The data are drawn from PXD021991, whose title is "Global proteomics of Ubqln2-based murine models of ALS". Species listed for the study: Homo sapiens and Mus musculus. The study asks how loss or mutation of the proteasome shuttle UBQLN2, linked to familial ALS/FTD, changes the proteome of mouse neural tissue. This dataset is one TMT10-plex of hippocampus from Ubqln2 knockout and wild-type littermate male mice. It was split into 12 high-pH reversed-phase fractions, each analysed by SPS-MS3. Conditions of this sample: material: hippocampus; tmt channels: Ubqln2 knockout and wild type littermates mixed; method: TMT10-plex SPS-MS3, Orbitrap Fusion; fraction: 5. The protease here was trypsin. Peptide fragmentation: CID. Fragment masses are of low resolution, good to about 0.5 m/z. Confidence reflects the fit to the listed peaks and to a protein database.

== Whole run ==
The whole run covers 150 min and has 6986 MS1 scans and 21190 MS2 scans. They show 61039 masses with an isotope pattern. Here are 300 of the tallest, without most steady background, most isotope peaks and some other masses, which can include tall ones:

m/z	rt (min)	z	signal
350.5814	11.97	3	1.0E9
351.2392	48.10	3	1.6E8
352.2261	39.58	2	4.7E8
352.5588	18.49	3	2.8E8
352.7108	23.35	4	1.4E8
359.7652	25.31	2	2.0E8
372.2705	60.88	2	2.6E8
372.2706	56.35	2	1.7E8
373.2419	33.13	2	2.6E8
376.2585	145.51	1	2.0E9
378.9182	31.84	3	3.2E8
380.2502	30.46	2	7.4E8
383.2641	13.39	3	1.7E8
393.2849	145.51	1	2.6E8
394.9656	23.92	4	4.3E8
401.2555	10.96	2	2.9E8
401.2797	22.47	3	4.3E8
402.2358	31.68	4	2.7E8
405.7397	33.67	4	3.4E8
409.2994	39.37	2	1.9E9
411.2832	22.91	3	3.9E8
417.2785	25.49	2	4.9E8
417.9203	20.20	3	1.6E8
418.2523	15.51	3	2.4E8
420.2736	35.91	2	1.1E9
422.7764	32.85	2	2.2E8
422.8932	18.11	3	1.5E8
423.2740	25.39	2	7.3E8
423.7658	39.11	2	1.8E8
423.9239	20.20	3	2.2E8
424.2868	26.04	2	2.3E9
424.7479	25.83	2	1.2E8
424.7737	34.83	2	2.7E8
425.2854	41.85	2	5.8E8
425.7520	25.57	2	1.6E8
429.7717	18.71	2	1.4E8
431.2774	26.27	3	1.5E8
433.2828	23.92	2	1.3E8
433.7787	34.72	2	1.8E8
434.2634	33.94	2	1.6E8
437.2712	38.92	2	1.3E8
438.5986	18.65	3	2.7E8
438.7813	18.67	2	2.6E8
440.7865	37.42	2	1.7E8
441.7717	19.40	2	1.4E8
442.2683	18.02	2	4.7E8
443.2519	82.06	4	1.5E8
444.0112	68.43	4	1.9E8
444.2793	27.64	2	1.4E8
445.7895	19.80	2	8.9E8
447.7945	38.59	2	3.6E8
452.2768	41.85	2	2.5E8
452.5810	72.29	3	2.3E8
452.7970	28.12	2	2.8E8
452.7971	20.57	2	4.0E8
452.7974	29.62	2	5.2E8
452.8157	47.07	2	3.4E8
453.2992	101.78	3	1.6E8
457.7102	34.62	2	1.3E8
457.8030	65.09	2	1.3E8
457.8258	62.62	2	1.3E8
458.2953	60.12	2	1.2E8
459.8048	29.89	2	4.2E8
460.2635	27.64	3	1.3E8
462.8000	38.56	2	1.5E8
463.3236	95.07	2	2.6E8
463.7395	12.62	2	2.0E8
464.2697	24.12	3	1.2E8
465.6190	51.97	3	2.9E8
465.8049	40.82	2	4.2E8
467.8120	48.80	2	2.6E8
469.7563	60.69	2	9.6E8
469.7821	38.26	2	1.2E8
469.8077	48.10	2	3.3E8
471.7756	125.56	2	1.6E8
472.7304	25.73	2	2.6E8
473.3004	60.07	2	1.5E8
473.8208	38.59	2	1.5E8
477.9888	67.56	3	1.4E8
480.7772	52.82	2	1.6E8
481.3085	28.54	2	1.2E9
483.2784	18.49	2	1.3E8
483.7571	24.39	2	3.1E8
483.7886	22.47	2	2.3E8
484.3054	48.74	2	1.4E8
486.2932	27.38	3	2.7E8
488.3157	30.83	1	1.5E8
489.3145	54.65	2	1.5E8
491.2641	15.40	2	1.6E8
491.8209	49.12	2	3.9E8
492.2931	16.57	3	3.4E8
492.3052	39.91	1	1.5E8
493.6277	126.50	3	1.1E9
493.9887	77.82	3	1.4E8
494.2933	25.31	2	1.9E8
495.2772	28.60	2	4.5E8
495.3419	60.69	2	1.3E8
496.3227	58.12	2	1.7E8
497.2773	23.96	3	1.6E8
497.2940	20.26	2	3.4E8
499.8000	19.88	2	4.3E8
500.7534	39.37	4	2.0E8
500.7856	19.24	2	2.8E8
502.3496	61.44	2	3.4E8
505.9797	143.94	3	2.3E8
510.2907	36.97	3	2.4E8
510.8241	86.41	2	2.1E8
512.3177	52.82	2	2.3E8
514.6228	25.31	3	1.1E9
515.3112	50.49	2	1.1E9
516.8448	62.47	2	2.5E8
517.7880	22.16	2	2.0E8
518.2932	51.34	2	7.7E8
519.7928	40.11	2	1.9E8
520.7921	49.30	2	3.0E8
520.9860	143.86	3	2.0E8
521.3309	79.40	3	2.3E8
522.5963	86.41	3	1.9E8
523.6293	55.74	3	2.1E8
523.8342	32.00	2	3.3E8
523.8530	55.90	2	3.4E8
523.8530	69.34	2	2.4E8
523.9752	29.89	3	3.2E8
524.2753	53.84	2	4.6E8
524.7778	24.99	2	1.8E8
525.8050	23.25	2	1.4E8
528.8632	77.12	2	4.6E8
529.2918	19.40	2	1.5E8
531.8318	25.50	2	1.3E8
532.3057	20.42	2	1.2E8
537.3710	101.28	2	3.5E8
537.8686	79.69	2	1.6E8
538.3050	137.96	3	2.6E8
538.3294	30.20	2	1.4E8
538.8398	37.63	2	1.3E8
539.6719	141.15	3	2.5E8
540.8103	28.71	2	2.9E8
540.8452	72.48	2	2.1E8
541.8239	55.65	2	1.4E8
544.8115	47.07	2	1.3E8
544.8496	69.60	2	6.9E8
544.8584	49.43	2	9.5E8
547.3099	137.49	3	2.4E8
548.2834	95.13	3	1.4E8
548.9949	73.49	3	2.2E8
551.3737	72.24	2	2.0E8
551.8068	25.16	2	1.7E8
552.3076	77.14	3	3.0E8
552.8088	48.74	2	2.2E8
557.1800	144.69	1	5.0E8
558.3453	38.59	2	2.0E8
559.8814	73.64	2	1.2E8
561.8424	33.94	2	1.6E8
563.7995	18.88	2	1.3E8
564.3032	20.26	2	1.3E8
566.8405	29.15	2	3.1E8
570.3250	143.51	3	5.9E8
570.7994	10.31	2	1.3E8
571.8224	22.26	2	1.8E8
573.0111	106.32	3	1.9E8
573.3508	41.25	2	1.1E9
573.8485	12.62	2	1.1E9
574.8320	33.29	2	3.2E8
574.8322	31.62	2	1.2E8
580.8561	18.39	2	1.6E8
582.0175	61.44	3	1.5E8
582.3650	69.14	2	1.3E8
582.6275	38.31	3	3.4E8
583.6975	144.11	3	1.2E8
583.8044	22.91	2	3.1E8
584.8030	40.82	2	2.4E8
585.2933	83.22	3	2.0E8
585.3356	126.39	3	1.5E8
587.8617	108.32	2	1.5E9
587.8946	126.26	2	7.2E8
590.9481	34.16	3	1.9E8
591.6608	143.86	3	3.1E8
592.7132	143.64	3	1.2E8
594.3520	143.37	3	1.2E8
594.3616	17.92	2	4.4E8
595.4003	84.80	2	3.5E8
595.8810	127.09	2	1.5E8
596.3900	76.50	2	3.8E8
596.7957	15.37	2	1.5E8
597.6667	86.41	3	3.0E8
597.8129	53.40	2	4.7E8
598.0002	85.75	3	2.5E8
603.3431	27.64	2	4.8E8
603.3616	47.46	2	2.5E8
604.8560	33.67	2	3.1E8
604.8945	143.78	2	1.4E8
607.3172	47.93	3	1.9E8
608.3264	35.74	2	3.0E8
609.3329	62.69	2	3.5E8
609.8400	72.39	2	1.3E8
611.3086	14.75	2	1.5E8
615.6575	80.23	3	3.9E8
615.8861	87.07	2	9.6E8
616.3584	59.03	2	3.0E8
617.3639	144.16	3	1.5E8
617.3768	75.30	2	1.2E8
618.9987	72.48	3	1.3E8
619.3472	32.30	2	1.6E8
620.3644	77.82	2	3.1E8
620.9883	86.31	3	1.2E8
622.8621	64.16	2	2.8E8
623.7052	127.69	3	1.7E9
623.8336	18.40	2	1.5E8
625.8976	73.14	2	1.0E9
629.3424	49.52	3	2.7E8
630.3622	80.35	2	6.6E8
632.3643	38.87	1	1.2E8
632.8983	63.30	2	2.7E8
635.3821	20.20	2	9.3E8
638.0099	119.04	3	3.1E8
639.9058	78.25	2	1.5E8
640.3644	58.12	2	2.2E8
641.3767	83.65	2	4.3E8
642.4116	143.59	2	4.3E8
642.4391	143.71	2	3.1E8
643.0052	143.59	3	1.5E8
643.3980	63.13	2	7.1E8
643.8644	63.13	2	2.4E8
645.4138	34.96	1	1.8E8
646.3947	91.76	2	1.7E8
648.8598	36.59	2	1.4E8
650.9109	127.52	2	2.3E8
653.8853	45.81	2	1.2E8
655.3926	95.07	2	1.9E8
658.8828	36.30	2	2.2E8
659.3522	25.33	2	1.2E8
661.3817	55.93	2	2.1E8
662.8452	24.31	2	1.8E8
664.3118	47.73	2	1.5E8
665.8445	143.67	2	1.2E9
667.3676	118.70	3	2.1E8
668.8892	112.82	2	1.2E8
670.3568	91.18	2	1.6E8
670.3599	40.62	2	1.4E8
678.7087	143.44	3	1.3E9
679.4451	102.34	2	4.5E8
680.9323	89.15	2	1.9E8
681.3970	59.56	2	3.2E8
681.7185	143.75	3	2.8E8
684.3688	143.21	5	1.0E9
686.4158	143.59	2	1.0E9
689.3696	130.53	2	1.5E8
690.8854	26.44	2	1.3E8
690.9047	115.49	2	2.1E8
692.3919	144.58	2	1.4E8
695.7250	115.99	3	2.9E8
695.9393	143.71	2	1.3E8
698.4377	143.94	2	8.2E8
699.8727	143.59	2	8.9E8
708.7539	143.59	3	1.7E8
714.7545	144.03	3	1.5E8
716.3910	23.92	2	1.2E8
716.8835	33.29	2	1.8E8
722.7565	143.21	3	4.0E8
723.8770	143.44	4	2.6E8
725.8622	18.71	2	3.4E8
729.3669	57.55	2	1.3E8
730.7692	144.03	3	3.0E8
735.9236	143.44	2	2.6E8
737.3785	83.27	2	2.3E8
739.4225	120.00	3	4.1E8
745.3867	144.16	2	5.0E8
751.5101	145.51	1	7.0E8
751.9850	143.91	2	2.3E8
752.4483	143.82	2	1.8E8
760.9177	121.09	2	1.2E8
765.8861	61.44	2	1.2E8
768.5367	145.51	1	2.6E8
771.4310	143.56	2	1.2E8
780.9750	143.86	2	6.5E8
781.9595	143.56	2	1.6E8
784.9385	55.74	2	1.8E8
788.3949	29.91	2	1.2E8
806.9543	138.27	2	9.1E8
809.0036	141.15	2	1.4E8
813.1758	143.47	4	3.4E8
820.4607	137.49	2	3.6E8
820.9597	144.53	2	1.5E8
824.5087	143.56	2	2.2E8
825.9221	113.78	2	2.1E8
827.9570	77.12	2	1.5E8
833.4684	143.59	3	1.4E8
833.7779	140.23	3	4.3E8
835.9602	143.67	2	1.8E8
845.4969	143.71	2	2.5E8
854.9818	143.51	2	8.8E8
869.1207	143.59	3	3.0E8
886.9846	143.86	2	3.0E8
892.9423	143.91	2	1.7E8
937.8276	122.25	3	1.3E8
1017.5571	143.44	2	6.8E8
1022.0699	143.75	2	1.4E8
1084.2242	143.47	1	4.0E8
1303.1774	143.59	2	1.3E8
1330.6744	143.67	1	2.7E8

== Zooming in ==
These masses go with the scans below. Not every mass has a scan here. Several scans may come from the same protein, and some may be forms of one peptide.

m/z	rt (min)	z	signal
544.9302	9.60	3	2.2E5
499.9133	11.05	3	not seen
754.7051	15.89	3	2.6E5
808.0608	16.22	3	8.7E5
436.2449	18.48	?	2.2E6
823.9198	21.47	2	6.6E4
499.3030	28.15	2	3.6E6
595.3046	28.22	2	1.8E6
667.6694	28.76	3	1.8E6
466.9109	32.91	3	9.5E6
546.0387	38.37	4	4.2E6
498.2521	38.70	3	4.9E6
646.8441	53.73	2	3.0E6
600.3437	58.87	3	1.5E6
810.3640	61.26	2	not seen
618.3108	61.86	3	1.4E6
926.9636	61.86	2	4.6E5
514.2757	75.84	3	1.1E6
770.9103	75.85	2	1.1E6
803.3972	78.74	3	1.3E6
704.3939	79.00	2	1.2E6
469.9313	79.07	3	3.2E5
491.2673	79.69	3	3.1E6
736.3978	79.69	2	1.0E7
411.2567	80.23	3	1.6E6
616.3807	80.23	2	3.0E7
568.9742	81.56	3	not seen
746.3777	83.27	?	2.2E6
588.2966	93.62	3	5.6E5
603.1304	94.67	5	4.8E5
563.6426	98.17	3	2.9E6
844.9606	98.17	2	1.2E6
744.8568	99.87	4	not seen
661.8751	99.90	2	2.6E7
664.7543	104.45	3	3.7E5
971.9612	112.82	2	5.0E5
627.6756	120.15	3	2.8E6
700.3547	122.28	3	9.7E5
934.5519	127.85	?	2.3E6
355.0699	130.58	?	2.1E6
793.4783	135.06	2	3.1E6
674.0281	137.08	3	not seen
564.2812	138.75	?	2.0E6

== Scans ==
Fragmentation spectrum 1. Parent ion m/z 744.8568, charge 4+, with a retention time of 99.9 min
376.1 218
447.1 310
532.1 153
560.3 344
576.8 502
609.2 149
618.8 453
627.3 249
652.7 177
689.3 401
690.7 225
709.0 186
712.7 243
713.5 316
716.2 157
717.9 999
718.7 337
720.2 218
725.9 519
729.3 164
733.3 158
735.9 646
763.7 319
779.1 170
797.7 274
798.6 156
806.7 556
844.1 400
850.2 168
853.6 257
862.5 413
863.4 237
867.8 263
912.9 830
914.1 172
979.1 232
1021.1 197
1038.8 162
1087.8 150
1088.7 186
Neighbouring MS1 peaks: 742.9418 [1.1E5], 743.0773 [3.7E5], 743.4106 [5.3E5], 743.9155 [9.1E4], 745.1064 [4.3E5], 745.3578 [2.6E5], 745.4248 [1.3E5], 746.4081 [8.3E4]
Top hit: [TMT6plex]-C[Carbamidomethyl]QTC[Carbamidomethyl]AGNMTEC[Carbamidomethyl]PGHFGHIELAK[TMT6plex] [0.99]
Labelled peaks:
376.1: y1 +K[TMT6plex]
447.1: y2 +A
560.3: y3 +L
689.3: y4 +E
717.9: y11++
797.7: y12++ +C[Carbamidomethyl]
862.5: y13++ +E
912.9: y14++ +T
609.2: y14+++
652.7: y15+++ +M
690.7: y16+++ +N
733.3: y18+++ +AG
779.1: b4
850.2: b5 +A
1087.8: b17++
725.9: b17+++
844.1: b20+++ +IEL
867.8: b21+++ +A
709.0: y11-H2O++

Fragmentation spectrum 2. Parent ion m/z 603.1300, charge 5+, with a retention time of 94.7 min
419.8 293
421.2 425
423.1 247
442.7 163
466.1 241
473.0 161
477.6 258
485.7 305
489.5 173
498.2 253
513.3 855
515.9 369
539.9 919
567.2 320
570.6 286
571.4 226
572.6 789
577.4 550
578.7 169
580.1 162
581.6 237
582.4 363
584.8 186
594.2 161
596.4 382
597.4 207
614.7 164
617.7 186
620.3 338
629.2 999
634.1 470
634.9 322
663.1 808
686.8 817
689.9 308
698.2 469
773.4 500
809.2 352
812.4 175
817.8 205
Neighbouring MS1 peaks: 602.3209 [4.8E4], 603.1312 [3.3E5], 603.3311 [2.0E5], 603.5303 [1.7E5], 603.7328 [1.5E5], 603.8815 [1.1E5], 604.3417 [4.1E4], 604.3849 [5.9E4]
Top hit: [TMT6plex]-K[TMT6plex]DDGGIVIC[Carbamidomethyl]EAQNQALPSGHSK[TMT6plex] [0.99]
Labelled peaks:
698.2: y11++
572.6: b7++
773.4: b10++ +IC[Carbamidomethyl]E
466.1: y11+++ or b5++
809.2: b11++ or y21+++

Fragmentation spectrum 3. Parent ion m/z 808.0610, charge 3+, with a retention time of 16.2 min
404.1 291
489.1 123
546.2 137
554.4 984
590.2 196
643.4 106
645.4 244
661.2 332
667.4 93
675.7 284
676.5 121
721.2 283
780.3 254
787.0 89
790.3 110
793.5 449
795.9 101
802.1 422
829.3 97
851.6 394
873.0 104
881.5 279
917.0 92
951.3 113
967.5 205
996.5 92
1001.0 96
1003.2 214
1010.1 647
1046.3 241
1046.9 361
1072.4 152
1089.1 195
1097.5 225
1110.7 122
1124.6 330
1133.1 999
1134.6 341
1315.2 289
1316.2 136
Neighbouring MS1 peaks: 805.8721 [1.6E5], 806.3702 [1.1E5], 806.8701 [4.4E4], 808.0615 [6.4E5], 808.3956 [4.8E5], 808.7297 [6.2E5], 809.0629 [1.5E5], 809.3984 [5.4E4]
Top hit: [TMT6plex]-TSATAPAGGEQDRTESTETGAR [0.99]
Labelled peaks:
404.1: y4
721.2: y7 +STE
951.3: y9 +TE
554.4: y10++ +R
675.7: y12++ +QD
881.5: y17++
917.0: y18++ +A
967.5: y19++ +T
645.4: y19+++
1003.2: y20++ +A
1046.9: y21++ +S
489.1: b3 +[TMT6plex]-TSA
590.2: b4 +T
661.2: b5 +A
829.3: b7 +PA
1072.4: b10 +GGE
787.0: b14++
851.6: b15++ +E
1010.1: b18++ +STE
1089.1: b20++ +TG
1124.6: b21++ +A
1001.0: b18-H2O++
802.1: precursor-H2O+++

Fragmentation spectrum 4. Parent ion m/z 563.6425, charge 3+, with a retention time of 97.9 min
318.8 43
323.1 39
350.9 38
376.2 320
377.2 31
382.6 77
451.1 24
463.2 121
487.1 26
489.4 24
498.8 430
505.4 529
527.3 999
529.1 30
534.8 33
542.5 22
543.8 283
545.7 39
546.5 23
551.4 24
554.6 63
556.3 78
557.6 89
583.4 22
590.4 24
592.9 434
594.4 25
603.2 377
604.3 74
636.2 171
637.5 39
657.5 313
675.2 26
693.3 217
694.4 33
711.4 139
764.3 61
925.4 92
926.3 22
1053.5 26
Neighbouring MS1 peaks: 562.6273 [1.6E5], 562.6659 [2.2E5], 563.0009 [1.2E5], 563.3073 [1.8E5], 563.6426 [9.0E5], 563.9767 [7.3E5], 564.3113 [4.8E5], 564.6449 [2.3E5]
Top hit: [TMT6plex]-ELMPPQAGMEK[TMT6plex] [0.99]
Labelled peaks:
376.2: y1 +K[TMT6plex]
505.4: y2 +E
636.2: y3 +M
318.8: y3++
693.3: y4 +G
764.3: y5 +A
382.6: y5++
543.8: y8++ +PPQ
603.2: b3 +[TMT6plex]-ELM
925.4: b6 +PPQ
463.2: b6++
498.8: b7++ +A
1053.5: b8 +G
527.3: b8++
592.9: b9++ +M
657.5: b10++ +E
534.8: y8-H2O++
557.6: precursor-H2O+++
377.2: y1 M+1
604.3: b3 M+1
694.4: y4 M+1
926.3: b6 M+1

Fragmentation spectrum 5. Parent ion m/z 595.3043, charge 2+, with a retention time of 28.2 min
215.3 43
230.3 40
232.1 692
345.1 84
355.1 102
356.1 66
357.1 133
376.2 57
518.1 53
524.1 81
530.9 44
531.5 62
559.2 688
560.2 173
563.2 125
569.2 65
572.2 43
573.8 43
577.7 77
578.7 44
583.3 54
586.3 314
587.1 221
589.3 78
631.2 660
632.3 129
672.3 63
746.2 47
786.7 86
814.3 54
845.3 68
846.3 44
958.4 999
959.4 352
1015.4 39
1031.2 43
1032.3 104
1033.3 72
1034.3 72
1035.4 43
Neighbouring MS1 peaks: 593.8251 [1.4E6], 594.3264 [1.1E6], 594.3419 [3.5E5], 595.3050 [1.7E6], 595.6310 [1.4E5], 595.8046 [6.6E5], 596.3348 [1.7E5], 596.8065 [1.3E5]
Top hit: [TMT6plex]-DVDLNGDGR [0.99]
Labelled peaks:
232.1: y2 +GR
518.1: y5 +NGD
631.2: y6 +L
746.2: y7 +D
845.3: y8 +V
345.1: b1 +[TMT6plex]-D
559.2: b3 +VD
672.3: b4 +L
958.4: b7 +NGD
1015.4: b8 +G
586.3: precursor-H2O++
560.2: b3 M+1
632.3: y6 M+1
846.3: y8 M+1
959.4: b7 M+1

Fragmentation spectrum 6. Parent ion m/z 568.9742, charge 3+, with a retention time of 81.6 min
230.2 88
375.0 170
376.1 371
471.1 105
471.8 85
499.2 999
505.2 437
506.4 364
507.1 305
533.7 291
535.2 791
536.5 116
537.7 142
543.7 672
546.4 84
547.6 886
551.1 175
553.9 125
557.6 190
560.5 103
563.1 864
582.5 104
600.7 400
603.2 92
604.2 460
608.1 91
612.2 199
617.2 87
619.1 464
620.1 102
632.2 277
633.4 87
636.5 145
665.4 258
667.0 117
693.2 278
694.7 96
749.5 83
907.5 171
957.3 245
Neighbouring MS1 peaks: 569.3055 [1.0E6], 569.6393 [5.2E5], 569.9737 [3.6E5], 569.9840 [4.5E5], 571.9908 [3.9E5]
Against scan 4, this peptide measures about 16.00 Da heavier. Shared peaks include that scan's y1, y2, y4 and y8++. Moved by the same mass, divided by the ion's charge: scan 4's b3 to 619.1, b6++ to 471.1, b7++ to 506.4, b8++ to 535.2, b9++ to 600.7.
Top hit: [TMT6plex]-ELM[Oxidation]PPQAGMEK[TMT6plex] [0.99]
Labelled peaks:
376.1: y1 +K[TMT6plex]
505.2: y2 +E
693.2: y4 +GM
543.7: y8++
617.2: y9++ +M[Oxidation]
619.1: b3 +[TMT6plex]-ELM[Oxidation]
471.1: b6++ +PPQ
506.4: b7++ +A
535.2: b8++ +G
600.7: b9++ +M
665.4: b10++ or y10-NH3++
563.1: precursor-H2O+++
620.1: b3 M+1

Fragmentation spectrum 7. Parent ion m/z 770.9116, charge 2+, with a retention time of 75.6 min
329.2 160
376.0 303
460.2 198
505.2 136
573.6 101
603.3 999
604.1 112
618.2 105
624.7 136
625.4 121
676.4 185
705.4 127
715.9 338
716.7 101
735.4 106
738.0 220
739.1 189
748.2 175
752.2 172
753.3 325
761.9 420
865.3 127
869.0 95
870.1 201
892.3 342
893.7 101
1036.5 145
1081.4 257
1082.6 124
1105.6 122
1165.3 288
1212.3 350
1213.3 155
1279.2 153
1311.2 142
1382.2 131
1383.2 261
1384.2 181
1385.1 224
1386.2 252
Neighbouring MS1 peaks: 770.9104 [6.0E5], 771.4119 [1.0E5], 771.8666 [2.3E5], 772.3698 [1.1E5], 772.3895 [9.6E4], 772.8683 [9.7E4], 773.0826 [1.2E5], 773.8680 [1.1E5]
Top hit: [TMT6plex]-VMSEC[Carbamidomethyl]SLEK[TMT6plex] [0.99]
Labelled peaks:
376.0: y1 +K[TMT6plex]
505.2: y2 +E
618.2: y3 +L
705.4: y4 +S
865.3: y5 +C[Carbamidomethyl]
1081.4: y7 +SE
1212.3: y8 +M
329.2: b1 +[TMT6plex]-V
460.2: b2 +M
676.4: b4 +SE
1036.5: b7 +C[Carbamidomethyl]SL
1165.3: b8 +E
761.9: precursor-H2O++
1082.6: y7 M+1
1213.3: y8 M+1

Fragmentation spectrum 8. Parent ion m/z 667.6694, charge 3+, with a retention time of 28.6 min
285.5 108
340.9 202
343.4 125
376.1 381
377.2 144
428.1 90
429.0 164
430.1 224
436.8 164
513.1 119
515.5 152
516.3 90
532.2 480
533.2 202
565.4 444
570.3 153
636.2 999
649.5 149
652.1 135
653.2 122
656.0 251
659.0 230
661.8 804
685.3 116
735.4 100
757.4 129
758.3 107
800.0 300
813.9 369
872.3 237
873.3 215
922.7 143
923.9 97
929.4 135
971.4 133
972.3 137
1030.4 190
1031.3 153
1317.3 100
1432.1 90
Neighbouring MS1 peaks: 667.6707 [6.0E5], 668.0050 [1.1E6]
Top hit: [TMT6plex]-TSNPQDVTEDDGHK[TMT6plex] [0.99]
Labelled peaks:
376.1: y1 +K[TMT6plex]
513.1: y2 +H
570.3: y3 +G
285.5: y3++
685.3: y4 +D
343.4: y4++
800.0: y5 +D
929.4: y6 +E
1030.4: y7 +T
515.5: y7++
565.4: y8++ +V
735.4: y11++ +PQD
532.2: b3 +[TMT6plex]-TSN
757.4: b5 +PQ
872.3: b6 +D
436.8: b6++
971.4: b7 +V
659.0: b10++ +TED
661.8: precursor-H2O+++
533.2: b3 M+1
1031.3: y7 M+1

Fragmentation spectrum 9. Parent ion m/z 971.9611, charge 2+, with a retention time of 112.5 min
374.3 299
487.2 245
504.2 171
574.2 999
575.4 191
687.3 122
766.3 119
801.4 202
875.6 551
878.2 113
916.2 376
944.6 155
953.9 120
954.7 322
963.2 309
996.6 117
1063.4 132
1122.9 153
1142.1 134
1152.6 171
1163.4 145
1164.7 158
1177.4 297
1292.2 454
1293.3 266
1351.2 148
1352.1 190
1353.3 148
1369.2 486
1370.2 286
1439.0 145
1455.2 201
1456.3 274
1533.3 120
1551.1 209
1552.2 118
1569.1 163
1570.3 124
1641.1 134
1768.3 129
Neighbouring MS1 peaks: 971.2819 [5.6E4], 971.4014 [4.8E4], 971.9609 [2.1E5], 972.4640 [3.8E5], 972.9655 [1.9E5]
Top hit: unassigned

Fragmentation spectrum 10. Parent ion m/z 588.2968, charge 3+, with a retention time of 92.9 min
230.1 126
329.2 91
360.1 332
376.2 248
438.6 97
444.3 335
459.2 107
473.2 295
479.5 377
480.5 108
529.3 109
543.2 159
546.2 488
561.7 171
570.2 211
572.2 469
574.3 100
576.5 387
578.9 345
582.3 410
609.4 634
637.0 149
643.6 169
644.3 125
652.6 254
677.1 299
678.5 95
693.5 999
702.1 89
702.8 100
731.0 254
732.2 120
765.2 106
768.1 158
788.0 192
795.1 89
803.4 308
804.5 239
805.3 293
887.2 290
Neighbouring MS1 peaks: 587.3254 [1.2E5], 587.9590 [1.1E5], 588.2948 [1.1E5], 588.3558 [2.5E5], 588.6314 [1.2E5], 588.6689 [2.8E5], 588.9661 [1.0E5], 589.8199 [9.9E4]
Top hit: [TMT6plex]-GWEEGVAQMSVGQR [0.99]
Labelled peaks:
360.1: y3 +GQR
459.2: y4 +V
230.1: y4++
546.2: y5 +S
677.1: y6 +M
805.3: y7 +Q
438.6: y8++ +A
473.2: b2 +[TMT6plex]-GW
887.2: b6
444.3: b6++
479.5: b7++ +A
609.4: b9++ +QM
652.6: b10++ +S
702.1: b11++ +V
795.1: b13++ +GQ
693.5: b11-H2O++
574.3: a3
731.0: b12++ or b4
582.3: precursor-H2O+++

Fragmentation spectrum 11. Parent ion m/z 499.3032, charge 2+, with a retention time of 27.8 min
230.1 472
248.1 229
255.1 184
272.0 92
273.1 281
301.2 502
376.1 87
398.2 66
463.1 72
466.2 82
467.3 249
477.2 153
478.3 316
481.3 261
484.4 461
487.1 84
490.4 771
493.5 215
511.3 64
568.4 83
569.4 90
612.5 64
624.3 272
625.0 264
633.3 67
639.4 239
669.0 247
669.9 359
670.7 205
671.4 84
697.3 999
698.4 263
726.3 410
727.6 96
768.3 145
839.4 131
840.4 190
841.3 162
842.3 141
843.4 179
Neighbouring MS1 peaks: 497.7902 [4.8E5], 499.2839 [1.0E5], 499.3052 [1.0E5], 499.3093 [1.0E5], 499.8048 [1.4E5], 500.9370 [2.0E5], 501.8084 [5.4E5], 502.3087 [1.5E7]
Top hit: [TMT6plex]-APLGASPR [0.98]
Labelled peaks:
272.0: y2 +PR
487.1: y5 +GAS
697.3: y7 +PL
301.2: b1 +[TMT6plex]-A
398.2: b2 +P
511.3: b3 +L
568.4: b4 +G
639.4: b5 +A
726.3: b6 +S
255.1: y2-NH3
273.1: a1
490.4: precursor-H2O++
698.4: y7 M+1

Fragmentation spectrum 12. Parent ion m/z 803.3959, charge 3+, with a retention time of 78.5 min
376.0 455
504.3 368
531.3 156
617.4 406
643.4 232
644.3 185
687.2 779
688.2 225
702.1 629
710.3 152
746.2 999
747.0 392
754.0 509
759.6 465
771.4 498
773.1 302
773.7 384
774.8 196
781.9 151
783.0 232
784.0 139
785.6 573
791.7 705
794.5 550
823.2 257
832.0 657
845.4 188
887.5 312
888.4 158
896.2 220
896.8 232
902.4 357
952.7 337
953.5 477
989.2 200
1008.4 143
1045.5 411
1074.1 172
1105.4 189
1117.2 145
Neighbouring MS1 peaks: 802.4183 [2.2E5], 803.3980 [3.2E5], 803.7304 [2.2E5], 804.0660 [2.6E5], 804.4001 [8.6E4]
Top hit: [TMT6plex]-ETAGVLSNDTSDSGVELQGGSR [0.90]
Labelled peaks:
376.0: y4
504.3: y5 +Q
617.4: y6 +L
746.2: y7 +E
845.4: y8 +V
902.4: y9 +G
989.2: y10 +S
531.3: b3 +[TMT6plex]-ETA
687.2: b5 +GV
887.5: b7 +LS
710.3: b12++
754.0: b13++ +S
832.0: b15++ +GV
896.8: b16++ +E
1045.5: b19++ +LQG
1074.1: b20++ +G
688.2: b5 M+1
747.0: y7 M+1
888.4: b7 M+1

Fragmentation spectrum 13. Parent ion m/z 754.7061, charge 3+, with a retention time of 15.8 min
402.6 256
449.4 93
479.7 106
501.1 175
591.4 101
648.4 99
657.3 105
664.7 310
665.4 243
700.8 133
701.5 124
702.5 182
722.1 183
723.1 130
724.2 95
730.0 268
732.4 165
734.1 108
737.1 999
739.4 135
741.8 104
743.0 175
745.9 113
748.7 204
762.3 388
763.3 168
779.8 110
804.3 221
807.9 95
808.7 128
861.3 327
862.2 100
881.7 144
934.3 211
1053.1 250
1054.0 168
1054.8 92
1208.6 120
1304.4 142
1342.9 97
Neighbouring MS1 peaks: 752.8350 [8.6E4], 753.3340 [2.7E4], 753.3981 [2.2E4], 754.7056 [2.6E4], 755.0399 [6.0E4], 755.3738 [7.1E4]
Top hit: [TMT6plex]-RDSSEGPPGSEGDGGGQSK[TMT6plex] [0.99]
Labelled peaks:
762.3: y6
934.3: y8 +GD
1304.4: y12
701.5: y13++ +P
730.0: y14++ +G
881.7: y17++ +SSE
501.1: b2 +[TMT6plex]-RD
804.3: b5 +SSE
402.6: b5++
861.3: b6 +G
479.7: b7++ +P
664.7: b11++
807.9: b15++
741.8: b13-H2O++
748.7: precursor-H2O+++
763.3: y6 M+1
862.2: b6 M+1

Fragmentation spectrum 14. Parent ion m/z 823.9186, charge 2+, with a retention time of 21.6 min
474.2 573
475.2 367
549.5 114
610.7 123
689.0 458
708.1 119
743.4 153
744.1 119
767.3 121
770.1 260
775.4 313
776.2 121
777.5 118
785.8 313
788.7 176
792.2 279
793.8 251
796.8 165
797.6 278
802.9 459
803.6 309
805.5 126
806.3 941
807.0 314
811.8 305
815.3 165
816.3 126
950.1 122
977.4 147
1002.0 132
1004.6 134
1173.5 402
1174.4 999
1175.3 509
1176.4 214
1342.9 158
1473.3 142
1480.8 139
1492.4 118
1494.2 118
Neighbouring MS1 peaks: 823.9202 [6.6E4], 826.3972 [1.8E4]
Top hit: unidentified

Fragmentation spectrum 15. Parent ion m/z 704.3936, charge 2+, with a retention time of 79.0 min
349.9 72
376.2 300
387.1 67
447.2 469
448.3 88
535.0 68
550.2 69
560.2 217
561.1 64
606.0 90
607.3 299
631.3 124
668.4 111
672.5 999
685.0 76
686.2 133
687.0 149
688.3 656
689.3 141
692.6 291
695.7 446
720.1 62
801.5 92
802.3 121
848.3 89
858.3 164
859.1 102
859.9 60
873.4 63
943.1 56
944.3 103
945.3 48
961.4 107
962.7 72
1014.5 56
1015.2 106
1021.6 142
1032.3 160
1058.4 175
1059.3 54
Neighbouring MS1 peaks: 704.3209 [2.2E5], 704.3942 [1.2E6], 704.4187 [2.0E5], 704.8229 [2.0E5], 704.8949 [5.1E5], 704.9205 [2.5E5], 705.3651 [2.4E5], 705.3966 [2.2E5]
Top hit: NSNAYGIGALAK[TMT6plex] [0.99]
Labelled peaks:
376.2: y1 +K[TMT6plex]
447.2: y2 +A
560.2: y3 +L
631.3: y4 +A
688.3: y5 +G
801.5: y6 +I
1021.6: y8 +YG
387.1: b4
550.2: b5 +Y
848.3: b9
961.4: b10 +L
1032.3: b11 +A
944.3: b10-NH3
1014.5: b11-H2O
695.7: precursor-H2O++
448.3: y2 M+1
561.1: y3 M+1
689.3: y5 M+1
945.3: b10-NH3 M+1

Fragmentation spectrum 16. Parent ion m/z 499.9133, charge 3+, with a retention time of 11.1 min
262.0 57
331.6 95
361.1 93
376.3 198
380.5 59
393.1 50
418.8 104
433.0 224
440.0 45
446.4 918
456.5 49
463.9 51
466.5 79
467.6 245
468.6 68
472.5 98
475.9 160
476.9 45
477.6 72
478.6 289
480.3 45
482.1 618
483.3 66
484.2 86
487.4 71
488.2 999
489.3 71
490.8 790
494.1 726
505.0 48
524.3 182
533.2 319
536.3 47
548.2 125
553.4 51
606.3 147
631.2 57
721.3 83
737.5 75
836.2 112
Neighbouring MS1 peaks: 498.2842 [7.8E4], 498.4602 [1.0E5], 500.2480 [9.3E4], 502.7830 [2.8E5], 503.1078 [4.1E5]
Top hit: [TMT6plex]-EMGDSNSDGK[TMT6plex] [0.75]
Labelled peaks:
376.3: y1 +K[TMT6plex]
433.0: y2 +G
548.2: y3 +D
836.2: y6 +SNS
418.8: y6++
331.6: b4++
533.2: b8++
466.5: b7-H2O++
524.3: b8-H2O++
475.9: y7++ or b7++
494.1: precursor-H2O+++

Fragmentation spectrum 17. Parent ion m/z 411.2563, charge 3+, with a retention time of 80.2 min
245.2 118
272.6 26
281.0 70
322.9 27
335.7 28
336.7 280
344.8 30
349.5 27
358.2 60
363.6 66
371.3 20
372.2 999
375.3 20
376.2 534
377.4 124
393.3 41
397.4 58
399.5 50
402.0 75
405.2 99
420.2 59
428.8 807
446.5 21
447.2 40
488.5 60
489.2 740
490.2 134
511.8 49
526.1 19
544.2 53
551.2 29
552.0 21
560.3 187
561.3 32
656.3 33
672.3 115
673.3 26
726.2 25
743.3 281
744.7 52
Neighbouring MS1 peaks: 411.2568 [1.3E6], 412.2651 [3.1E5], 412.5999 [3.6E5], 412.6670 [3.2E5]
Top hit: [TMT6plex]-M[Oxidation]LPTPAK[TMT6plex] [0.90]
Labelled peaks:
376.2: y1 +K[TMT6plex]
447.2: y2 +A
544.2: y3 +P
272.6: y3++
372.2: y5++ +PT
344.8: b4++
393.3: b5++ +P
358.2: y1-H2O
428.8: b6++ or y6++
405.2: precursor-H2O+++

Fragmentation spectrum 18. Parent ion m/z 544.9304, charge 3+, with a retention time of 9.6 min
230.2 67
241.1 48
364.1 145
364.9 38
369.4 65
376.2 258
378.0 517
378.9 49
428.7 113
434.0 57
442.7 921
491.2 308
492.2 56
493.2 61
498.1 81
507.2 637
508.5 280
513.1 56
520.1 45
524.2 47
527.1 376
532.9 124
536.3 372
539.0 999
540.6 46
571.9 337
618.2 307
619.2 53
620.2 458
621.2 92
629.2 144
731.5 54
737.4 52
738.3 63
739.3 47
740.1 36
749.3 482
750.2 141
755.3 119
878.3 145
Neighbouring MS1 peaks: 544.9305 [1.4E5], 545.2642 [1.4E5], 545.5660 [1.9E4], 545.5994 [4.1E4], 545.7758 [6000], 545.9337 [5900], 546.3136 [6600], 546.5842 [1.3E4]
Top hit: [TMT6plex]-ESGDHEEEDK[TMT6plex] [0.99]
Labelled peaks:
376.2: y1 +K[TMT6plex]
491.2: y2 +D
620.2: y3 +E
749.3: y4 +E
878.3: y5 +E
508.5: y6++ +H
618.2: b4
755.3: b5 +H
378.0: b5++
442.7: b6++ +E
507.2: b7++ +E
571.9: b8++ +E
629.2: b9++ +D
498.1: b7-H2O++
539.0: precursor-H2O+++
492.2: y2 M+1
619.2: b4 M+1
621.2: y3 M+1
750.2: y4 M+1

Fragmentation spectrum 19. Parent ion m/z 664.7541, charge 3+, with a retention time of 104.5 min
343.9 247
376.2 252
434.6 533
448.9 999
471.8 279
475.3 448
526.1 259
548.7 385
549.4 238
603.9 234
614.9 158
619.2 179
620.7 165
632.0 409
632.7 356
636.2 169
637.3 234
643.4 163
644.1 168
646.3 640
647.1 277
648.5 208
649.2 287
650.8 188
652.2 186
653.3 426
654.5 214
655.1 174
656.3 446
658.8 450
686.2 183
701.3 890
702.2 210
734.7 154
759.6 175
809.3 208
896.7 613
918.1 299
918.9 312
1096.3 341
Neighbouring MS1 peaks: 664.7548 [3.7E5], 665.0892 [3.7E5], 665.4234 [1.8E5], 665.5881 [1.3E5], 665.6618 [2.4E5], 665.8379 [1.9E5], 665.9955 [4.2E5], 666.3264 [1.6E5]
Top hit: [TMT6plex]-K[TMT6plex]VPLPGPGSPEVK[TMT6plex] [0.99]
Labelled peaks:
376.2: y1 +K[TMT6plex]
475.3: y2 +V
701.3: y4 +PE
471.8: y7++ +PGS
1096.3: y9 +PG
548.7: y9++
343.9: b2++ +[TMT6plex]-K[TMT6plex]V
896.7: b4 +PL
448.9: b4++
526.1: b6++ +PG
646.3: b9++ +PGS
759.6: b11++ +PE
809.3: b12++ +V
637.3: b9-H2O++
658.8: precursor-H2O+++
702.2: y4 M+1

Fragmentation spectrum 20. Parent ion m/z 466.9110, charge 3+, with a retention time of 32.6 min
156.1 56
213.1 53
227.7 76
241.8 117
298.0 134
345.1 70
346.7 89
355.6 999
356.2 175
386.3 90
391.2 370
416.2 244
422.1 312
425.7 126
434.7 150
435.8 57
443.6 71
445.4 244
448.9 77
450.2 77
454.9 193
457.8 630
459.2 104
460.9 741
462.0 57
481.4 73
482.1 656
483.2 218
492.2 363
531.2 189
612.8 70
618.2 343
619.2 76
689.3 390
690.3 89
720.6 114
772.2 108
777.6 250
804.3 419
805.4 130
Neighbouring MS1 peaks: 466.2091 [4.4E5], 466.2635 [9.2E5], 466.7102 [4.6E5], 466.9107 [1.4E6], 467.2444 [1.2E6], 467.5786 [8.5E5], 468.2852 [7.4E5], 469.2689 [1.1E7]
Top hit: [TMT6plex]-DHLDASDLQR [0.99]
Labelled peaks:
416.2: y3 +LQR
531.2: y4 +D
618.2: y5 +S
689.3: y6 +A
804.3: y7 +D
459.2: y8++ +L
482.1: b2 +[TMT6plex]-DH
241.8: b2++
298.0: b3++ +L
355.6: b4++ +D
391.2: b5++ +A
434.7: b6++ +S
492.2: b7++ +D
612.8: b9++ +LQ
450.2: y8-H2O++
425.7: b6-H2O++
460.9: precursor-H2O+++
483.2: b2 M+1
619.2: y5 M+1
690.3: y6 M+1
805.4: y7 M+1

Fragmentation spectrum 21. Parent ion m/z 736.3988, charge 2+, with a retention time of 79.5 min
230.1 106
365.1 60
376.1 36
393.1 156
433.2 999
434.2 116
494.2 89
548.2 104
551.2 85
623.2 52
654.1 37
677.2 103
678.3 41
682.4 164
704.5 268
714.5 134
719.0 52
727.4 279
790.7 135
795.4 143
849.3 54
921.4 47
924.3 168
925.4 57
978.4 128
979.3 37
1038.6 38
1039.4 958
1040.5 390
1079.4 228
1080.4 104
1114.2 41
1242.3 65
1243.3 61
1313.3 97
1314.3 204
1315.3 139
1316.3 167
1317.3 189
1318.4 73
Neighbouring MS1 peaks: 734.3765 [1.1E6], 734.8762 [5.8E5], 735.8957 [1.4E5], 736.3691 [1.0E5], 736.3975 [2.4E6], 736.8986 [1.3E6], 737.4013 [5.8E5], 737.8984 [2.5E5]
Top hit: [TMT6plex]-YTGMLEDGK[TMT6plex] [0.99]
Labelled peaks:
376.1: y1 +K[TMT6plex]
433.2: y2 +G
548.2: y3 +D
677.2: y4 +E
921.4: y6 +ML
978.4: y7 +G
1079.4: y8 +T
393.1: b1 +[TMT6plex]-Y
494.2: b2 +T
551.2: b3 +G
682.4: b4 +M
795.4: b5 +L
924.3: b6 +E
1039.4: b7 +D
365.1: a1
727.4: precursor-H2O++
434.2: y2 M+1
678.3: y4 M+1
925.4: b6 M+1
979.3: y7 M+1
1040.5: b7 M+1
1080.4: y8 M+1

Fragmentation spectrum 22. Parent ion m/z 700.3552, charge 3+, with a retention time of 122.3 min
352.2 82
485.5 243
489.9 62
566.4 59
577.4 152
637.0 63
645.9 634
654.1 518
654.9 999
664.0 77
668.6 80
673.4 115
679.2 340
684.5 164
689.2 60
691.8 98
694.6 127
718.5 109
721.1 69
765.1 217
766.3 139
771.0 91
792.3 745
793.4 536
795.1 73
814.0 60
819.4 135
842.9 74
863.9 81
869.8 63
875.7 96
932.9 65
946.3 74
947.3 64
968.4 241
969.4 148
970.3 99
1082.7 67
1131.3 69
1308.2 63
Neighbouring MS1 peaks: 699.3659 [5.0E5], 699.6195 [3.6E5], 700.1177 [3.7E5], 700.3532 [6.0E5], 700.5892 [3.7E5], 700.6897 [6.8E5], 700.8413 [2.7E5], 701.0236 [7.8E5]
Top hit: [TMT6plex]-MC[Carbamidomethyl]ISAPGPSPSADLDPVR [0.90]
Labelled peaks:
485.5: y9++
577.4: y11++ +PS
654.1: y13++ +PG
869.8: y17++
792.3: b5
946.3: b7 +PG
684.5: b12-H2O++
694.6: precursor-H2O+++

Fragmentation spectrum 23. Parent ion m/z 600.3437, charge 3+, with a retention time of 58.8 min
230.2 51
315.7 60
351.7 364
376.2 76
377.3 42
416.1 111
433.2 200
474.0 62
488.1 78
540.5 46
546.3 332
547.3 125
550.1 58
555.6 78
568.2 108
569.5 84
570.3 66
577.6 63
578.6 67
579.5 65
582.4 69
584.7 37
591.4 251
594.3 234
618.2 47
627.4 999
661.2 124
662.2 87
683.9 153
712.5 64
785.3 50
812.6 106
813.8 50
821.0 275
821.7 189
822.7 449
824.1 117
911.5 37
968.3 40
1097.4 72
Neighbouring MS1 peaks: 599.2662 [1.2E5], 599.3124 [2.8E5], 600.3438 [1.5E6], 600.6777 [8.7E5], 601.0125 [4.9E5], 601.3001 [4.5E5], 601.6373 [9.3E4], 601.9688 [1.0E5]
Top hit: [TMT6plex]-K[TMT6plex]DEGSYDLGK[TMT6plex] [0.99]
Labelled peaks:
376.2: y1 +K[TMT6plex]
433.2: y2 +G
546.3: y3 +L
661.2: y4 +D
824.1: y5 +Y
911.5: y6 +S
968.3: y7 +G
1097.4: y8 +E
351.7: b2++ +[TMT6plex]-K[TMT6plex]D
488.1: b5++ +EGS
569.5: b6++ +Y
627.4: b7++ +D
683.9: b8++ +L
712.5: b9++ +G
618.2: b7-H2O++
416.1: b3++ or y2-NH3
594.3: precursor-H2O+++
547.3: y3 M+1

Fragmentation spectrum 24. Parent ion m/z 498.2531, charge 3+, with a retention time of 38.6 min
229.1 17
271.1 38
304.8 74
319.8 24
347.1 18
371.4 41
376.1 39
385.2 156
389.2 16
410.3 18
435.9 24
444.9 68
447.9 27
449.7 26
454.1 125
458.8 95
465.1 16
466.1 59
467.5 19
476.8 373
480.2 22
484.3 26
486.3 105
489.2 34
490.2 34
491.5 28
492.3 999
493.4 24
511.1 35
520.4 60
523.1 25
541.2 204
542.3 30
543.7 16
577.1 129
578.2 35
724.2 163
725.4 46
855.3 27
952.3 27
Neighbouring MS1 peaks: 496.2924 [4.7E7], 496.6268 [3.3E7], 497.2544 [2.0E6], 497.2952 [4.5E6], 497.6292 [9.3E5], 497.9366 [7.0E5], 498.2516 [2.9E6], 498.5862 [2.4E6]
Top hit: [TMT6plex]-SHSPMFSTVRD [0.99]
Labelled peaks:
389.2: y3 +VRD
490.2: y4 +T
577.1: y5 +S
724.2: y6 +F
855.3: y7 +M
952.3: y8 +P
476.8: y8++
520.4: y9++ +S
454.1: b2 +[TMT6plex]-SH
541.2: b3 +S
271.1: b3++
385.2: b5++ +PM
458.8: b6++ +F
511.1: y9-H2O++
523.1: b3-H2O
376.1: b5-H2O++
449.7: b6-H2O++
492.3: precursor-H2O+++
542.3: b3 M+1
578.2: y5 M+1
725.4: y6 M+1

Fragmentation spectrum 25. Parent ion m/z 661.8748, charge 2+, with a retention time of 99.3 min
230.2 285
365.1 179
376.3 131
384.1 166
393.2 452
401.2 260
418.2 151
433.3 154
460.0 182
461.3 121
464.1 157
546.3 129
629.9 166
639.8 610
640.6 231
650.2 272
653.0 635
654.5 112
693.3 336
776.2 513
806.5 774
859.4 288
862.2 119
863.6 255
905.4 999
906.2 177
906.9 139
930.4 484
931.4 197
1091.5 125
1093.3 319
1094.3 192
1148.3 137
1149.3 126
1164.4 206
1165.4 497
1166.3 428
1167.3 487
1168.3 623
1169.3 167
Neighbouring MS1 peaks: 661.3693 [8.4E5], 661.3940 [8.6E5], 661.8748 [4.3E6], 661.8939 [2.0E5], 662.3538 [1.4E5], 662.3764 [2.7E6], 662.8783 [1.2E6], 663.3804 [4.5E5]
Top hit: [TMT6plex]-YATQLVWGR [0.99]
Labelled peaks:
418.2: y3 +WGR
859.4: y7
930.4: y8 +A
393.2: b1 +[TMT6plex]-Y
464.1: b2 +A
693.3: b4 +TQ
806.5: b5 +L
905.4: b6 +V
1091.5: b7 +W
401.2: y3-NH3
365.1: a1
653.0: precursor-H2O++
931.4: y8 M+1

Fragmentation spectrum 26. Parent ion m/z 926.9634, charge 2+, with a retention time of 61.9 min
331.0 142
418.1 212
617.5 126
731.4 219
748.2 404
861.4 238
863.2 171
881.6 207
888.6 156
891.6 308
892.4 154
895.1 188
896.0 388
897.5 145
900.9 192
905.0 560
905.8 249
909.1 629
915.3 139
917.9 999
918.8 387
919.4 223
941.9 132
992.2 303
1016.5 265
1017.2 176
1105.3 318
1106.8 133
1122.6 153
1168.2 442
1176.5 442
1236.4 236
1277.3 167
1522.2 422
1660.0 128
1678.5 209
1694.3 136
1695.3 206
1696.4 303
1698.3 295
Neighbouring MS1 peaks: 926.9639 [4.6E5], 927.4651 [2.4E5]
Top hit: [TMT6plex]-TSAQNC[Carbamidomethyl]TLATTWNR [0.99]
Labelled peaks:
748.2: y6
861.4: y7 +L
1122.6: y9 +C[Carbamidomethyl]T
1236.4: y10 +N
1522.2: y13 +SAQ
331.0: b1 +[TMT6plex]-T
418.1: b2 +S
617.5: b4 +AQ
731.4: b5 +N
992.2: b7 +C[Carbamidomethyl]T
1105.3: b8 +L
1176.5: b9 +A
1277.3: b10 +T
1678.5: b13 +TWN
863.2: a6
917.9: precursor-H2O++

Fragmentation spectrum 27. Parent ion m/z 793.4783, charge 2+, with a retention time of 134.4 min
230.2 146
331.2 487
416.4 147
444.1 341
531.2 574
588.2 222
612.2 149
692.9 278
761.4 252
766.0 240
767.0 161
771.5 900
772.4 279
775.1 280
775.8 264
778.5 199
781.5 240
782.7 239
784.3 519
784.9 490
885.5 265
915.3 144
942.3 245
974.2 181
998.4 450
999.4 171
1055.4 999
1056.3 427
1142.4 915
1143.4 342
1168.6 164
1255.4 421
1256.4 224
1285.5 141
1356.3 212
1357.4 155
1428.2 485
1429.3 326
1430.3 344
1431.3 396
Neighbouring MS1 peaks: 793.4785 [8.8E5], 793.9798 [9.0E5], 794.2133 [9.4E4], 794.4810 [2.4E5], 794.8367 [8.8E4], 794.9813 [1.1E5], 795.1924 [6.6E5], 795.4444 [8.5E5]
Top hit: [TMT6plex]-TLSGPVTGLLATAR [0.99]
Labelled peaks:
998.4: y10
1055.4: y11 +G
1142.4: y12 +S
1255.4: y13 +L
331.2: b1 +[TMT6plex]-T
444.1: b2 +L
588.2: b4 +SG
885.5: b7 +PVT
942.3: b8 +G
1168.6: b10 +LL
531.2: y5 or b3
999.4: y10 M+1
1056.3: y11 M+1
1143.4: y12 M+1
1256.4: y13 M+1

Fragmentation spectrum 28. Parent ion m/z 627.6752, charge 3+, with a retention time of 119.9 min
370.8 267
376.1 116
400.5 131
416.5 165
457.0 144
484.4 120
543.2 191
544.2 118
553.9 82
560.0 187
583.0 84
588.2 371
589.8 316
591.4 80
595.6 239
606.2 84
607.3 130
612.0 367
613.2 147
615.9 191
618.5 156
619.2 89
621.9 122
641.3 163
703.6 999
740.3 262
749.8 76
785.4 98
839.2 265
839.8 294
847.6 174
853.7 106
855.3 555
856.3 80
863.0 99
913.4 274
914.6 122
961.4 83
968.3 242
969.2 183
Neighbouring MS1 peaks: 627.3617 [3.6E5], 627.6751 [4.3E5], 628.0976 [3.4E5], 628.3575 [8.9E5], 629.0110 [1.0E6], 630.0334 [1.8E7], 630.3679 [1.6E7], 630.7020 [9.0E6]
Top hit: [TMT6plex]-LTVC[Carbamidomethyl]PIIDGEEHLR [0.99]
Labelled peaks:
740.3: y6
370.8: y6++
855.3: y7 +D
968.3: y8 +I
589.8: y10++ +PI
543.2: b3 +[TMT6plex]-LTV
703.6: b4 +C[Carbamidomethyl]
913.4: b6 +PI
621.9: precursor-H2O+++
856.3: y7 M+1
969.2: y8 M+1

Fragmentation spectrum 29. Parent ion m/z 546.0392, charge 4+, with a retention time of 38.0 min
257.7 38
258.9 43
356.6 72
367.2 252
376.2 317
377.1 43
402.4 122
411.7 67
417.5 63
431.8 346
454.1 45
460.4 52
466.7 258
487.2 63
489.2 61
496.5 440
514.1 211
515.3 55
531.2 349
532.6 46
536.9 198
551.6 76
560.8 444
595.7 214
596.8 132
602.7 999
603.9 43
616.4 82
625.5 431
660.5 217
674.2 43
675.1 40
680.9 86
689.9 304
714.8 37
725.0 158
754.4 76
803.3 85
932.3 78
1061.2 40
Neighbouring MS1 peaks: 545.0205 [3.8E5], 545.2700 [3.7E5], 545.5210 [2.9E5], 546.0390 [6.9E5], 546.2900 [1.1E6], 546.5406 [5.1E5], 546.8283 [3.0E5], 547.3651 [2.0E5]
Top hit: [TMT6plex]-GVQC[Carbamidomethyl]EEEEEEK[TMT6plex]K[TMT6plex] [0.99]
Labelled peaks:
376.2: y1 +K[TMT6plex]
367.2: y2++ +K[TMT6plex]
431.8: y3++ +E
496.5: y4++ +E
560.8: y5++ +E
625.5: y6++ +E
417.5: y6+++
689.9: y7++ +E
460.4: y7+++
754.4: y8++ +E
514.1: b3 +[TMT6plex]-GVQ
674.2: b4 +C[Carbamidomethyl]
803.3: b5 +E
402.4: b5++
932.3: b6 +E
466.7: b6++
1061.2: b7 +E
531.2: b7++
595.7: b8++ +E
660.5: b9++ +E
725.0: b10++ +E
616.4: y6-H2O++
680.9: y7-H2O++
377.1: y1 M+1
515.3: b3 M+1

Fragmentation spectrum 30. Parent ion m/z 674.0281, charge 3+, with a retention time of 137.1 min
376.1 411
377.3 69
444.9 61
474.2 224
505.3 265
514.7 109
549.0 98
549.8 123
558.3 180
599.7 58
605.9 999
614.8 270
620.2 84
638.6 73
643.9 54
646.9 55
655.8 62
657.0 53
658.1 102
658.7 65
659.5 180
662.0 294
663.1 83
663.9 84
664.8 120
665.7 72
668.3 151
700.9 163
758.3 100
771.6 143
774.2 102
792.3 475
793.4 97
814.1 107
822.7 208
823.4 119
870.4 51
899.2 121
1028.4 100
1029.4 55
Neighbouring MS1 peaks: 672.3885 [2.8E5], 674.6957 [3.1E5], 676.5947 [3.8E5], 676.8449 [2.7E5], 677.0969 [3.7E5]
Top hit: [TMT6plex]-MLPSLQESLDGDEK[TMT6plex] [0.99]
Labelled peaks:
376.1: y1 +K[TMT6plex]
505.3: y2 +E
620.2: y3 +D
792.3: y5 +DG
474.2: b2 +[TMT6plex]-ML
658.1: b4 +PS
899.2: b6 +LQ
1028.4: b7 +E
514.7: b7++
558.3: b8++ +S
614.8: b9++ +L
700.9: b11++ +DG
758.3: b12++ +D
822.7: b13++ +E
605.9: b9-H2O++
774.2: y12++ or y5-H2O
668.3: precursor-H2O+++
377.3: y1 M+1
793.4: y5 M+1
1029.4: b7 M+1

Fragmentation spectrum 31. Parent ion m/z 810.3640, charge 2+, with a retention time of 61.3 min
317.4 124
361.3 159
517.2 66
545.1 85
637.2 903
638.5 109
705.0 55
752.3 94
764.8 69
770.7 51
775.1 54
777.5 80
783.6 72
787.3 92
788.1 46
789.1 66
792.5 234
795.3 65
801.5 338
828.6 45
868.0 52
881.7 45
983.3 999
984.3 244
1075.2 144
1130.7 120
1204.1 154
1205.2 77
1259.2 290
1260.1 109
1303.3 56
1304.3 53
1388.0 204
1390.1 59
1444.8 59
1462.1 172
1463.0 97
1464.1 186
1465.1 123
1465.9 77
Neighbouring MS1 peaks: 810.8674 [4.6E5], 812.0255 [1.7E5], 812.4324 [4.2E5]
Top hit: [TMT6plex]-SVEC[Carbamidomethyl]YDFEEGR [0.99]
Labelled peaks:
361.3: y3 +EGR
637.2: y5 +FE
752.3: y6 +D
1075.2: y8 +C[Carbamidomethyl]Y
1204.1: y9 +E
1303.3: y10 +V
317.4: b1 +[TMT6plex]-S
545.1: b3 +VE
983.3: b6 +C[Carbamidomethyl]YD
517.2: a3
801.5: precursor-H2O++
984.3: b6 M+1
1205.2: y9 M+1
1304.3: y10 M+1

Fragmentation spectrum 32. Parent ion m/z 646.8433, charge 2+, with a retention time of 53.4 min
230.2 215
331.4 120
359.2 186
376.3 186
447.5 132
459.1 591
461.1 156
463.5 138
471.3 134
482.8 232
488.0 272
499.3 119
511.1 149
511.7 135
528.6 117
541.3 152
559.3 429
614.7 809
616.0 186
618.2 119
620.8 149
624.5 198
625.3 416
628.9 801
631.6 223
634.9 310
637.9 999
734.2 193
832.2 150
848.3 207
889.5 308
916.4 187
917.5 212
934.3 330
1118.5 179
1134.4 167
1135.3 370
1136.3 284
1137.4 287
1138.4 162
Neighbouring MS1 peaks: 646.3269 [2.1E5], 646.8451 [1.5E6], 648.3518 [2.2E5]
Top hit: [TMT6plex]-ESLSWGTQR [0.90]
Labelled peaks:
461.1: y4
734.2: y6 +SW
934.3: y8 +SL
359.2: b1 +[TMT6plex]-E
559.3: b3 +SL
832.2: b5 +SW
889.5: b6 +G
1118.5: b8 +TQ
916.4: y8-H2O
917.5: y8-NH3
541.3: b3-H2O
637.9: precursor-H2O++

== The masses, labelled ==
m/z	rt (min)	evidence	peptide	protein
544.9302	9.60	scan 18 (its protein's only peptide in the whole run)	[TMT6plex]-ESGDHEEEDK[TMT6plex]	Hdgf (rests on one peptide)
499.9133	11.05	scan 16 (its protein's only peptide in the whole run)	[TMT6plex]-EMGDSNSDGK[TMT6plex] (uncertain)	NOL4, if the peptide is right (rests on one peptide)
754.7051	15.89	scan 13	[TMT6plex]-RDSSEGPPGSEGDGGGQSK[TMT6plex]	Snrk
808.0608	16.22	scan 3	[TMT6plex]-TSATAPAGGEQDRTESTETGAR	Cacna1b
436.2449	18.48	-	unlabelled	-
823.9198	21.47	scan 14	unlabelled	-
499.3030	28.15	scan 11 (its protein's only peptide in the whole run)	[TMT6plex]-APLGASPR	Pmvk (rests on one peptide)
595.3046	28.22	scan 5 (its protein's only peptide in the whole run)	[TMT6plex]-DVDLNGDGR	Cabp1 (rests on one peptide)
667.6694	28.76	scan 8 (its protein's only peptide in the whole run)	[TMT6plex]-TSNPQDVTEDDGHK[TMT6plex]	Predicted gene 21985 (Q6P6P5) (rests on one peptide)
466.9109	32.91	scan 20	[TMT6plex]-DHLDASDLQR	Plch2 (or a close relative)
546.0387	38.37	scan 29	[TMT6plex]-GVQC[Carbamidomethyl]EEEEEEK[TMT6plex]K[TMT6plex]	Gphn
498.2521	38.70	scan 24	[TMT6plex]-SHSPMFSTVRD	Plch2 (or a close relative)
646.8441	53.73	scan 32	[TMT6plex]-ESLSWGTQR	Cacna1b
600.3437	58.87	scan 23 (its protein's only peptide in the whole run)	[TMT6plex]-K[TMT6plex]DEGSYDLGK[TMT6plex]	Sdc4 (rests on one peptide)
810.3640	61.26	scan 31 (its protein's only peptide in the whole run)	[TMT6plex]-SVEC[Carbamidomethyl]YDFEEGR	Klhl3 (rests on one peptide)
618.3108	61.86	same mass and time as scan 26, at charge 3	[TMT6plex]-TSAQNC[Carbamidomethyl]TLATTWNR	Mrpl37
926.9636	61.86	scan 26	[TMT6plex]-TSAQNC[Carbamidomethyl]TLATTWNR	Mrpl37
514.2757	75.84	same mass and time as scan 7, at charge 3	[TMT6plex]-VMSEC[Carbamidomethyl]SLEK[TMT6plex]	Cacna1b
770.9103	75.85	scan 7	[TMT6plex]-VMSEC[Carbamidomethyl]SLEK[TMT6plex]	Cacna1b
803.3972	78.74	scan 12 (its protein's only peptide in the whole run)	[TMT6plex]-ETAGVLSNDTSDSGVELQGGSR	Tacc1 (rests on one peptide)
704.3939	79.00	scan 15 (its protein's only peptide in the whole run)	NSNAYGIGALAK[TMT6plex]	Fam131b (rests on one peptide)
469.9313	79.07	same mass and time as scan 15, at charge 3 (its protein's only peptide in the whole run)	NSNAYGIGALAK[TMT6plex]	Fam131b (rests on one peptide)
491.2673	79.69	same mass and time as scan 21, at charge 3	[TMT6plex]-YTGMLEDGK[TMT6plex]	Fkbp1a (or a close relative)
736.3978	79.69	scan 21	[TMT6plex]-YTGMLEDGK[TMT6plex]	Fkbp1a (or a close relative)
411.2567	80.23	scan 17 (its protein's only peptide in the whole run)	[TMT6plex]-M[Oxidation]LPTPAK[TMT6plex]	Dnah5 (rests on one peptide)
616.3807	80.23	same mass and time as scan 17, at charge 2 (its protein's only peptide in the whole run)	[TMT6plex]-M[Oxidation]LPTPAK[TMT6plex]	Dnah5 (rests on one peptide)
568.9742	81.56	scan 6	[TMT6plex]-ELM[Oxidation]PPQAGMEK[TMT6plex]	Vcpip1
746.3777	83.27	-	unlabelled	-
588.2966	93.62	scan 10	[TMT6plex]-GWEEGVAQMSVGQR	Fkbp1a
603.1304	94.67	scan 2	[TMT6plex]-K[TMT6plex]DDGGIVIC[Carbamidomethyl]EAQNQALPSGHSK[TMT6plex]	Cadm4
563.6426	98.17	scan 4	[TMT6plex]-ELMPPQAGMEK[TMT6plex]	Vcpip1
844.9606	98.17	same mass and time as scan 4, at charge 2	[TMT6plex]-ELMPPQAGMEK[TMT6plex]	Vcpip1
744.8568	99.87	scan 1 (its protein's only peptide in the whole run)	[TMT6plex]-C[Carbamidomethyl]QTC[Carbamidomethyl]AGNMTEC[Carbamidomethyl]PGHFGHIELAK[TMT6plex]	Polr2a (rests on one peptide)
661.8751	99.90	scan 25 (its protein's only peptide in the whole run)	[TMT6plex]-YATQLVWGR	Srr (rests on one peptide)
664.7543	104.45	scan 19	[TMT6plex]-K[TMT6plex]VPLPGPGSPEVK[TMT6plex]	Caskin1
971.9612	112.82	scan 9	unlabelled	-
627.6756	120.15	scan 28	[TMT6plex]-LTVC[Carbamidomethyl]PIIDGEEHLR	Lrrc49
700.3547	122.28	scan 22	[TMT6plex]-MC[Carbamidomethyl]ISAPGPSPSADLDPVR	Snrk
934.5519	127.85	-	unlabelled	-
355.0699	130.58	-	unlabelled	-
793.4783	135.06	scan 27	[TMT6plex]-TLSGPVTGLLATAR	Caskin1
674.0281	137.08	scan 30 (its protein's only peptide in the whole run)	[TMT6plex]-MLPSLQESLDGDEK[TMT6plex]	Protein Njmu-R1 (Q9CYI0) (rests on one peptide)
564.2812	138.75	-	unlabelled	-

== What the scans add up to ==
- Scans 3, 7 and 32: 3 peptides of Voltage-dependent N-type calcium channel subunit alpha-1B (Cacna1b, O55017). These scans cover residues 860-881, 1419-1427 and 1926-1934 of its 2327 residues.
- Scans 10 and 21: 2 peptides of Peptidyl-prolyl cis-trans isomerase FKBP1A (Fkbp1a, P26883). These scans cover residues 27-35 and 59-72 of its 108 residues. 1 of the peptides could also come from a close relative.
- Scans 13 and 22: 2 peptides of SNF-related serine/threonine-protein kinase (Snrk, Q8VDU5). These scans cover residues 567-585 and 688-705 of its 748 residues.
- Scans 19 and 27: 2 peptides of Caskin-1 (Caskin1, Q6P9K8). These scans cover residues 1067-1080 and 1251-1263 of its 1431 residues.
- Scans 20 and 24: 2 peptides of Isoform 2 of 1-phosphatidylinositol 4,5-bisphosphate phosphodiesterase eta-2 (Plch2, A2AP18-2). These scans cover residues 330-339 and 1228-1238 of its 1238 residues. Each could also come from a close relative.